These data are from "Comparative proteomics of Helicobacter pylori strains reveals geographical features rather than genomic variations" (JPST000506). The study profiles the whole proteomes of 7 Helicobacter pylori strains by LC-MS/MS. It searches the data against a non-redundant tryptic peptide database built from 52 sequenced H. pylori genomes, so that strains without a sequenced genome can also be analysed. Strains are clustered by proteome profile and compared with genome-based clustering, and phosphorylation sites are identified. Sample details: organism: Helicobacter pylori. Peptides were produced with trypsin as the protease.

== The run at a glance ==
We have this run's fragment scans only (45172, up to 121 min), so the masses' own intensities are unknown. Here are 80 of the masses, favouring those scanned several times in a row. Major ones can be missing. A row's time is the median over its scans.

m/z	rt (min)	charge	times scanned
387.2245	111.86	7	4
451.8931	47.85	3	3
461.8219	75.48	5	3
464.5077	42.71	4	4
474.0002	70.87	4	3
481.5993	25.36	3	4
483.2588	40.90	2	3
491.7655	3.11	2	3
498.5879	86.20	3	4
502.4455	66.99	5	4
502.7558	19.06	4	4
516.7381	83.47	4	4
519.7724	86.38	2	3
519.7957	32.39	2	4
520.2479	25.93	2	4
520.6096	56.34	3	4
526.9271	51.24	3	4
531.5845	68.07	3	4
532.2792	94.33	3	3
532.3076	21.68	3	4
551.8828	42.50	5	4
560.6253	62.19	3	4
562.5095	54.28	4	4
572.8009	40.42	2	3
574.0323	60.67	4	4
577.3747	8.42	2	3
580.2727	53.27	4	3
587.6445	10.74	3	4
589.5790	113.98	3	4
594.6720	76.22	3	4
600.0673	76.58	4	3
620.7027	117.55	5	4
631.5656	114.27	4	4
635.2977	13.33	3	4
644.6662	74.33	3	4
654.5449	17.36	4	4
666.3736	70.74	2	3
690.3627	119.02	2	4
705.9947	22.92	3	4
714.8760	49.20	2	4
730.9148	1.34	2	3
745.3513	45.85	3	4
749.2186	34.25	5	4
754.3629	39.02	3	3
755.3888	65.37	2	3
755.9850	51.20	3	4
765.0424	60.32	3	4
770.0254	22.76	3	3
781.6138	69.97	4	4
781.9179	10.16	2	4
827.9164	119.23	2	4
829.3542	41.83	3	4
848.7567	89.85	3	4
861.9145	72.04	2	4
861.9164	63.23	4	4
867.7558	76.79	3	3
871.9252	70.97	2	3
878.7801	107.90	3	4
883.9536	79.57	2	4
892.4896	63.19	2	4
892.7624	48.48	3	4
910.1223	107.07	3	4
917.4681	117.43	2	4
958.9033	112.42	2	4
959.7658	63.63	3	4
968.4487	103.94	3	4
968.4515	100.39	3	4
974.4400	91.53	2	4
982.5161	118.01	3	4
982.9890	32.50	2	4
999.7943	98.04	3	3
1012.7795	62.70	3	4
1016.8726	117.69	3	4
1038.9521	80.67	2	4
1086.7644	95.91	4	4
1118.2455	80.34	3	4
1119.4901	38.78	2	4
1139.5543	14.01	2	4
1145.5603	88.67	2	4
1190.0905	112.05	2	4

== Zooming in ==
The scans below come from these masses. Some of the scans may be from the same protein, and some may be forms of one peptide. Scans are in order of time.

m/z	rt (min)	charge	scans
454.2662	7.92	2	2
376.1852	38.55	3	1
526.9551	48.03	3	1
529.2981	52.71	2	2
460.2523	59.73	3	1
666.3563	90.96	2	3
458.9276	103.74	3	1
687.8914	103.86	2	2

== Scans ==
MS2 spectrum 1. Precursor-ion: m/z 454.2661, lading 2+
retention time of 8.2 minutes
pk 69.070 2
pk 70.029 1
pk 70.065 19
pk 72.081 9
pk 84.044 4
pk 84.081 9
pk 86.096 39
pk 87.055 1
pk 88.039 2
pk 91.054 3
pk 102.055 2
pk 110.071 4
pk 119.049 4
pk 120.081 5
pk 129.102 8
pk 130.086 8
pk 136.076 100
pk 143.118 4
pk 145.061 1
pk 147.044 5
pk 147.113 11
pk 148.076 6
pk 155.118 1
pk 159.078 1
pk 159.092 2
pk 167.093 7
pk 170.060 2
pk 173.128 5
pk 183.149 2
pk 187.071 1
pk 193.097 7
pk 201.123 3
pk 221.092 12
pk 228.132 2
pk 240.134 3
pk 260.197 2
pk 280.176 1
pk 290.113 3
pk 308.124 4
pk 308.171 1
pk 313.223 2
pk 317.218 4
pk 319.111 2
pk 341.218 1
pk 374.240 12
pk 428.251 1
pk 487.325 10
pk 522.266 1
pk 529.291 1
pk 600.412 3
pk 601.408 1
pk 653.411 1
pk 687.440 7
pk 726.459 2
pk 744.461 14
Peptide candidates: unassigned

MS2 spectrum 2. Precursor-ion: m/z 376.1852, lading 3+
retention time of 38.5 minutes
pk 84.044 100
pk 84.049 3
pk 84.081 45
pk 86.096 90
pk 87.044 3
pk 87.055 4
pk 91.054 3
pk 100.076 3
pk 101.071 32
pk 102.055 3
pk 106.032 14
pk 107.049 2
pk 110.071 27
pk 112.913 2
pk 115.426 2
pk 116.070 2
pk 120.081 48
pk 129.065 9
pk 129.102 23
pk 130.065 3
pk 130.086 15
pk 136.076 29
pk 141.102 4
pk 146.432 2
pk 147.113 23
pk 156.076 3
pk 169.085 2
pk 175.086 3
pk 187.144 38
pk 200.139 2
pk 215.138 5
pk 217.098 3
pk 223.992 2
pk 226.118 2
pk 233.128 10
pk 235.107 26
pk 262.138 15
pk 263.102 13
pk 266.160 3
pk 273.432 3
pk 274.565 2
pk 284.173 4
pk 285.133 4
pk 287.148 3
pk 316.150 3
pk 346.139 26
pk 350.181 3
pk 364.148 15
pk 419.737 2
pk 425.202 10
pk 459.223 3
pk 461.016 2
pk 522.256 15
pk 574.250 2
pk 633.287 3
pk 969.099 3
Peptide candidates:
- DFTLQPYDK 99%
Labelled peaks: imm. Q-NH3 (84.044); imm. K-NH3 (84.081); imm. L/I (86.096); imm. Q (101.071); imm. F (120.081); y1-H2O+ (129.102); y1-NH3+ (130.086); imm. Y (136.076); y1+ (147.113); int. TL-CO (187.144); int. TL (215.138); int. QP (226.118); a2+ (235.107); y2+ (262.138); b2+ (263.102); b3-H2O+ (346.139); b3+ (364.148); y3+ (425.202); b4-H2O+ (459.223); y4+ (522.256); y5-NH3+ (633.287)

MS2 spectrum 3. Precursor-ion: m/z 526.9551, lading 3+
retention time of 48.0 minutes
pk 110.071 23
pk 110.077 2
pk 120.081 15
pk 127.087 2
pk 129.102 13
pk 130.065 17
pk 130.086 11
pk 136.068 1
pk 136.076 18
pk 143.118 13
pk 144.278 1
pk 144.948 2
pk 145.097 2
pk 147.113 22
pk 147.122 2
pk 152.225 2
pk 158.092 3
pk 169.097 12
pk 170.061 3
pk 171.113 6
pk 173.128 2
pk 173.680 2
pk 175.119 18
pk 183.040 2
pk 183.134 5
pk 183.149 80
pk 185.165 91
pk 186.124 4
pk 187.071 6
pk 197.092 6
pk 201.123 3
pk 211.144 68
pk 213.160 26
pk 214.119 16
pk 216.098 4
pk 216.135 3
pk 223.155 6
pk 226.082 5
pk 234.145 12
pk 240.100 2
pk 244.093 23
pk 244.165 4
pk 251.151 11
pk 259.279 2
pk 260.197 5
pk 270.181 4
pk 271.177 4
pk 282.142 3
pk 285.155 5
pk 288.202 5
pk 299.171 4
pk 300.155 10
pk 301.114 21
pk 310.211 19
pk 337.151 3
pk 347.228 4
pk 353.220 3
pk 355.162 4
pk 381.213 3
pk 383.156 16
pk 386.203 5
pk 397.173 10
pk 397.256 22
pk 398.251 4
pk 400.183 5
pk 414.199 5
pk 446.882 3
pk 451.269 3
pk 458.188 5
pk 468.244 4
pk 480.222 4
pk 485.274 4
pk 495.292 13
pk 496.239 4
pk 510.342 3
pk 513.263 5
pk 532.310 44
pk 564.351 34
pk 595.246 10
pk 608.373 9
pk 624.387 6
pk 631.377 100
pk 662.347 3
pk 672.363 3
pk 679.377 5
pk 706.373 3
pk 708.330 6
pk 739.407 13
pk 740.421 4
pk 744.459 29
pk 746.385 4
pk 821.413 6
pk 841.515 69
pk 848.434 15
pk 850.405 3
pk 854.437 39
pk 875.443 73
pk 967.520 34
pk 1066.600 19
Peptide candidates:
- VNEGIVIDDNIHIK 99%
Labelled peaks: imm. H (110.071); y1-H2O+ (129.102); y1-NH3+ (130.086); y1+ (147.113); a2+ (186.124); b2-NH3+ (197.092); b2+ (214.119); y2+ (260.197); b4-NH3+ (383.156); y3+ (397.256); b4+ (400.183); a5+ (485.274); b5-NH3+ (496.239); y4+ (510.342); b5+ (513.263); y5+ (624.387); y6+ (739.407); y7+ (854.437); y8+ (967.520)
Probable co-eluting peptide: VLPLVGGAISK, 2+, precursor 527.34. Ions: b2+ (213.160); y2+ (234.145); b3+ (310.211); y3+ (347.228); y6+ (532.310); y7+ (631.377); y8+ (744.459); y9+ (841.515)

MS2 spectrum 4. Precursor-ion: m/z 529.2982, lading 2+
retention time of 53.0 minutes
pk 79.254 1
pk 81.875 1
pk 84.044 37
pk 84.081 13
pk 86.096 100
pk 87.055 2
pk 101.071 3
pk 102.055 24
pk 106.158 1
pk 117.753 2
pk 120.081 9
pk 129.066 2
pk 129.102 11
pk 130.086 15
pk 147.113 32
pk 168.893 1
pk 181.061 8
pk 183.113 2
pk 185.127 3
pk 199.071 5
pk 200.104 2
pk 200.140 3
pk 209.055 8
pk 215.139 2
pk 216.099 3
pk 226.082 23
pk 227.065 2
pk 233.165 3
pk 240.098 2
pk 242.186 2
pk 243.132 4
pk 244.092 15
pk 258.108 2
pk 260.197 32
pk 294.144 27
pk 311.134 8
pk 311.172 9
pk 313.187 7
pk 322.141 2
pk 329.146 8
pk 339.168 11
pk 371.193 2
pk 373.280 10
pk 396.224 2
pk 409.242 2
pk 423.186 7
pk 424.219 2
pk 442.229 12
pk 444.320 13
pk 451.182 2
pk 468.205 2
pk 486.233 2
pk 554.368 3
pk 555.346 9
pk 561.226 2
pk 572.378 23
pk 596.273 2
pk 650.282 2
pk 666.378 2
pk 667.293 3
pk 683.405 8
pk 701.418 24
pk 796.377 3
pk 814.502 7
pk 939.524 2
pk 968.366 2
Peptide candidates:
- ENLEQAILK 99%
Labelled peaks: imm. E-H2O (84.044); imm. K-NH3 (84.081); imm. L/I (86.096); imm. N (87.055); imm. Q (101.071); a1+ (102.055); y1-H2O+ (129.102); y1-NH3+ (130.086); y1+ (147.113); int. AI (185.127); int. QA (200.104); int. LE-CO (215.139); a2+ (216.099); b2-H2O+ (226.082); b2-NH3+ (227.065); int. EQ-H2O (240.098); y2-H2O+ (242.186); int. LE (243.132); b2+ (244.092); int. EQ (258.108); y2+ (260.197); int. EQA-H2O (311.134); int. QAI (313.187); int. EQA (329.146); b3-H2O+ (339.168); int. LEQ (371.193); y3+ (373.280); int. LEQA (442.229); y4+ (444.320); b4-H2O+ (468.205); y5-NH3+ (555.346); y5+ (572.378); b5-H2O+ (596.273); y6-H2O+ (683.405); y6+ (701.418); y7+ (814.502)

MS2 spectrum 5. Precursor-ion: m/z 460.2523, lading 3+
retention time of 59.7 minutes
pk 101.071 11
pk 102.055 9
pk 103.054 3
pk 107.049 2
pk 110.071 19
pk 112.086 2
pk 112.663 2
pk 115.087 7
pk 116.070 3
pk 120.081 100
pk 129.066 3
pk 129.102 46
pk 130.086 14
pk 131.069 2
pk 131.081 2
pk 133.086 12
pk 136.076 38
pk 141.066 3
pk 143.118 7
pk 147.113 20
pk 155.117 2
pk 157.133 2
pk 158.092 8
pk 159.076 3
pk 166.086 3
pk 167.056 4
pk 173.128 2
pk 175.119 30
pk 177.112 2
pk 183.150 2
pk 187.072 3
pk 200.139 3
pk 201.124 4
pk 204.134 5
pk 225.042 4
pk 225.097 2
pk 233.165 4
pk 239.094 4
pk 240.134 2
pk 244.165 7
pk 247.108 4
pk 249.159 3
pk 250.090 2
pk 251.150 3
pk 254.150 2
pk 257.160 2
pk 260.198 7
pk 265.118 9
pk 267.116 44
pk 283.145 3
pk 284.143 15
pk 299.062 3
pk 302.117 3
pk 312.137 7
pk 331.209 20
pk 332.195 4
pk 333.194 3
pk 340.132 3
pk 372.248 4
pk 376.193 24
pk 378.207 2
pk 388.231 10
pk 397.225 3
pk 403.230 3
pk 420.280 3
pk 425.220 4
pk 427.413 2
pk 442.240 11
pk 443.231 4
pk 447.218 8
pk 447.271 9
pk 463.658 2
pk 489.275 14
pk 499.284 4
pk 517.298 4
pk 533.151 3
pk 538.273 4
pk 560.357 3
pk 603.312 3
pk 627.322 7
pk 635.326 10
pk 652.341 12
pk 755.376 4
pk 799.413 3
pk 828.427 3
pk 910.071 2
Peptide candidates: unknown

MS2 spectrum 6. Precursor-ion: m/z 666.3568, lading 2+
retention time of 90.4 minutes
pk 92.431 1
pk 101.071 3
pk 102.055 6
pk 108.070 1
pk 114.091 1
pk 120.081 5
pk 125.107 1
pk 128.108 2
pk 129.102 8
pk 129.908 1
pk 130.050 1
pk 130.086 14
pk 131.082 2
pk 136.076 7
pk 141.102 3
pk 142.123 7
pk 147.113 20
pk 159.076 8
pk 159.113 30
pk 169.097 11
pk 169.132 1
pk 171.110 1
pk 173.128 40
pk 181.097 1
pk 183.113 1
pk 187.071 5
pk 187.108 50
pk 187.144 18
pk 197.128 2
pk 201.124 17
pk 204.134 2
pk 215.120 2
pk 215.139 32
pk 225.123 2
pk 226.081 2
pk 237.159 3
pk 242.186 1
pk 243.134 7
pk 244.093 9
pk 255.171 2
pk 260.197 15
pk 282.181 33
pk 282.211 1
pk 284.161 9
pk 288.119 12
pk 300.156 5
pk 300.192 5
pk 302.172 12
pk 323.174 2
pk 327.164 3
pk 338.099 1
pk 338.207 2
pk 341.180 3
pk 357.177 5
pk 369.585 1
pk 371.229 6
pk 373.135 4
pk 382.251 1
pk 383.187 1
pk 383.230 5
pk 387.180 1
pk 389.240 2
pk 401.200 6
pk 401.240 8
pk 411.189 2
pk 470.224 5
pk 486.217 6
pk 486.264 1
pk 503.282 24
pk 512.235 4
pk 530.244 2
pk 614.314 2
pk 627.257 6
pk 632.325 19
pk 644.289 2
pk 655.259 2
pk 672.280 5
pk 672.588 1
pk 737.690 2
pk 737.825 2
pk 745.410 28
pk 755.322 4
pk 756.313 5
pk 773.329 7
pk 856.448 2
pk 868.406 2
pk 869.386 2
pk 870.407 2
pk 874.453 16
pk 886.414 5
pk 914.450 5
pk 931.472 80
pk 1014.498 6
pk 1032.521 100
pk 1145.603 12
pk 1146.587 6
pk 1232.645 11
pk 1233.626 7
Peptide candidates:
- VSITGELENEIK 99%
Labelled peaks: imm. E (102.055); y1-H2O+ (129.102); y1-NH3+ (130.086); int. TG-CO (131.082); y1+ (147.113); int. TG (159.076); a2+ (159.113); b2-H2O+ (169.097); int. SI-CO (173.128); int. SI-H2O (183.113); int. GE (187.071); b2+ (187.108); int. IT-CO (187.144); int. IT-H2O (197.128); int. SI (201.124); int. IT (215.139); int. EL-H2O (225.123); int. EN-H2O (226.081); y2-H2O+ (242.186); int. EL (243.134); int. EN (244.093); y2+ (260.197); b3-H2O+ (282.181); int. SIT-H2O (284.161); int. TGE (288.119); int. GEL (300.156); b3+ (300.192); int. SIT (302.172); int. LEN (357.177); y3-H2O+ (371.229); int. ENE (373.135); b4-H2O+ (383.230); y3+ (389.240); int. ITGE (401.200); b4+ (401.240); int. ELEN (486.217); y4+ (503.282); y5-H2O+ (614.314); y5+ (632.325); y6+ (745.410); y7-H2O+ (856.448); y7+ (874.453); y8-NH3+ (914.450); y8+ (931.472); y9+ (1032.521); y10+ (1145.603); y11+ (1232.645)

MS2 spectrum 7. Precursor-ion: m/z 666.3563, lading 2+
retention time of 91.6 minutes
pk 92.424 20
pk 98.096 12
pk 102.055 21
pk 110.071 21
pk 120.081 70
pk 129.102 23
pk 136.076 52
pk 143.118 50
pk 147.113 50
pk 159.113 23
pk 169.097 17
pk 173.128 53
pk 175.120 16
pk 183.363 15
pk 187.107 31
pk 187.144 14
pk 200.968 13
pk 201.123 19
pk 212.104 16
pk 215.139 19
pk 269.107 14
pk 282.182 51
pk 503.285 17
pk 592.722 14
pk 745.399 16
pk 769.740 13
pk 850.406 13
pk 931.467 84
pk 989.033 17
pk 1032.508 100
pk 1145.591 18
Same precursor as scan 6. Recurring here: scan 6's b2+, y1+, y4+, y6+, y8+, y9+ and y10+.
Peptide candidates:
- VSITGELENEIK 99%
Labelled peaks: imm. E (102.055); y1-H2O+ (129.102); y1+ (147.113); a2+ (159.113); b2-H2O+ (169.097); int. SI-CO (173.128); b2+ (187.107); int. IT-CO (187.144); int. SI (201.123); int. IT (215.139); b3-H2O+ (282.182); y4+ (503.285); y6+ (745.399); y8+ (931.467); y9+ (1032.508); y10+ (1145.591)

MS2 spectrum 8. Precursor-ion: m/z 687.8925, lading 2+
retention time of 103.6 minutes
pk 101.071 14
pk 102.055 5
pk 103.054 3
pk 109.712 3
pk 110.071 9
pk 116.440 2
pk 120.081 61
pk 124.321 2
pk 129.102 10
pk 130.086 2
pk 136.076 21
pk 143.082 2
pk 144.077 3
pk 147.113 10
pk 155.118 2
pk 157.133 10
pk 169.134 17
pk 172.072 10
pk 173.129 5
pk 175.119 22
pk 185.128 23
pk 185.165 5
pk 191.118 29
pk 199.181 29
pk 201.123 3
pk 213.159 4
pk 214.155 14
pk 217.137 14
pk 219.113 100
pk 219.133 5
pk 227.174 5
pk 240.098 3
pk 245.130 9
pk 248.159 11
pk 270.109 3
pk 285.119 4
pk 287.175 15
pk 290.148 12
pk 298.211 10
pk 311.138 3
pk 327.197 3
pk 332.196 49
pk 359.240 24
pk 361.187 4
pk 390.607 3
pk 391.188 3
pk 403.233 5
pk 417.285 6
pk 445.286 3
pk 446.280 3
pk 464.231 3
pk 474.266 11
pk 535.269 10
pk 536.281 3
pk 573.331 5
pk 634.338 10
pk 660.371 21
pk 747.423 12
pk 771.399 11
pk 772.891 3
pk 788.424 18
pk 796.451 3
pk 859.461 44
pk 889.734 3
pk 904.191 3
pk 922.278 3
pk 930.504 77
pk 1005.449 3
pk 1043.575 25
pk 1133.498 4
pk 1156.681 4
Peptide candidates:
- FALIAAQSVDAIR 99%
Labelled peaks: imm. Q (101.071); imm. F (120.081); int. AA (143.082); y1+ (175.119); a2+ (191.118); int. LI-CO (199.181); b2+ (219.113); int. LI (227.174); b3+ (332.196); y3+ (359.240); a4+ (417.285); b4+ (445.286); y4+ (474.266); y5+ (573.331); y6+ (660.371); y7-NH3+ (771.399); y7+ (788.424); y8+ (859.461); y9+ (930.504); y10+ (1043.575); y11+ (1156.681)
Probable co-eluting peptide: IALSC[Carbamidomethyl]DVEQDSVIVATDTK, 3+, precursor 688.68. Ions: y1+ (147.113); b2+ (185.128); y2+ (248.159); b3+ (298.211); y5+ (535.269); y6+ (634.338); y7+ (747.423)

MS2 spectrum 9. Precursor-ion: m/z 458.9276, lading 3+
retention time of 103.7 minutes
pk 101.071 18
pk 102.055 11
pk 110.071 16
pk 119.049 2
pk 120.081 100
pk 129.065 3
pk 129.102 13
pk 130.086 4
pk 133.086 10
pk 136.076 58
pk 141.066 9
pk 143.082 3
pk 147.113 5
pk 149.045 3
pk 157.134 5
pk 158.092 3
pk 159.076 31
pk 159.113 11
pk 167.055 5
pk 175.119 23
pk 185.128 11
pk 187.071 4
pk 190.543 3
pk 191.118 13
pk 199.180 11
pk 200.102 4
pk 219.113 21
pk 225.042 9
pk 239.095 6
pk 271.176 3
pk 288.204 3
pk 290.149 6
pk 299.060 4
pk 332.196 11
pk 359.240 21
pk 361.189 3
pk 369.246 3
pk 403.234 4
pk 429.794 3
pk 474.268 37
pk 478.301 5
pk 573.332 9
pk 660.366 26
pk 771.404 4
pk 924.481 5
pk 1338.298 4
Same neutral mass as scan 8, at another charge and at about the same time. Shared peaks include scan 8's b2+, b3+, y1+, y3+, y4+, y5+ and y6+.
Peptide candidates:
- FALIAAQSVDAIR 99%
Labelled peaks: imm. Q (101.071); imm. F (120.081); int. AA (143.082); int. AL-CO (157.134); y1-NH3+ (158.092); int. DA-CO (159.076); y1+ (175.119); int. AL (185.128); int. DA (187.071); a2+ (191.118); int. AQ (200.102); b2+ (219.113); y2-NH3+ (271.176); y2+ (288.204); b3+ (332.196); y3+ (359.240); int. ALIA (369.246); y4+ (474.268); y5+ (573.332); y6+ (660.366); y7-NH3+ (771.404)

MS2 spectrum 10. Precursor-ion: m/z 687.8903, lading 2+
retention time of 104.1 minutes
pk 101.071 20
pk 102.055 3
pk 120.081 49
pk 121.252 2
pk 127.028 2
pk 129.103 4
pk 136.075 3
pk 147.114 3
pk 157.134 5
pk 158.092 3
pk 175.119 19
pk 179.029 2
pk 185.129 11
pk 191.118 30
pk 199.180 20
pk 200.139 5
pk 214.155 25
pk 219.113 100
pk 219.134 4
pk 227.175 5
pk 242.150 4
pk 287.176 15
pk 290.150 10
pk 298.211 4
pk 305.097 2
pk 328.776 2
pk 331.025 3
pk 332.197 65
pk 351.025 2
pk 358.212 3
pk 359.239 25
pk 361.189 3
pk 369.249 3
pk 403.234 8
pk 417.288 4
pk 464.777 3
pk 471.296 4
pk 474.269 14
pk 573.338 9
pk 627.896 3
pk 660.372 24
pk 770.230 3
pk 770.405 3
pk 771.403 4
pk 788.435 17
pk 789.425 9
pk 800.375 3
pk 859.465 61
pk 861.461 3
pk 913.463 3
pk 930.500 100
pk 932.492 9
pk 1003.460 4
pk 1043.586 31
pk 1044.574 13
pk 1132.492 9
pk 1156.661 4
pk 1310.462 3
The same precursor as scan 8. The peaks in common include that scan's y4+, y5+, y6+, y7+, y8+, y9+, y10+ and y11+.
Peptide candidates:
- FALIAAQSVDAIR 99%
Labelled peaks: imm. Q (101.071); imm. F (120.081); int. AL-CO (157.134); y1-NH3+ (158.092); y1+ (175.119); int. AL (185.129); a2+ (191.118); int. LI-CO (199.180); b2+ (219.113); int. LI (227.175); int. ALI (298.211); b3+ (332.197); y3+ (359.239); int. ALIA (369.249); y4+ (474.269); y5+ (573.338); y6+ (660.372); y7-H2O+ (770.405); y7-NH3+ (771.403); y7+ (788.435); y8+ (859.465); y9-NH3+ (913.463); y9+ (930.500); y10+ (1043.586); y11+ (1156.661)

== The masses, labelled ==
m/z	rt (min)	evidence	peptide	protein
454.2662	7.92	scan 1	unknown	-
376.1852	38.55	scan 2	DFTLQPYDK	Putative L-lactate dehydrogenase subunit YkgG (A0A238GTJ9)
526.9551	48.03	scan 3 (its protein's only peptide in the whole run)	VNEGIVIDDNIHIK	csrA (rests on one peptide)
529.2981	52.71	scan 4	ENLEQAILK	Putative L-lactate dehydrogenase subunit YkgG (A0A238GTJ9)
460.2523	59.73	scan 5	unknown	-
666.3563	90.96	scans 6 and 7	VSITGELENEIK	ispG
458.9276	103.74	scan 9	FALIAAQSVDAIR	ispG
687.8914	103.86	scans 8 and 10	FALIAAQSVDAIR	ispG

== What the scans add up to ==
- Scans 2 and 4: 2 peptides of Putative L-lactate dehydrogenase subunit YkgG (BCM300_00142, A0A238GTJ9). These scans cover residues 58-66 and 91-99 of its 211 residues.
- Scans 6, 7, 8, 9 and 10: 2 peptides of 4-hydroxy-3-methylbut-2-en-1-yl diphosphate synthase (flavodoxin) (ispG, O25342). These scans cover residues 89-101 and 232-243 of its 359 residues.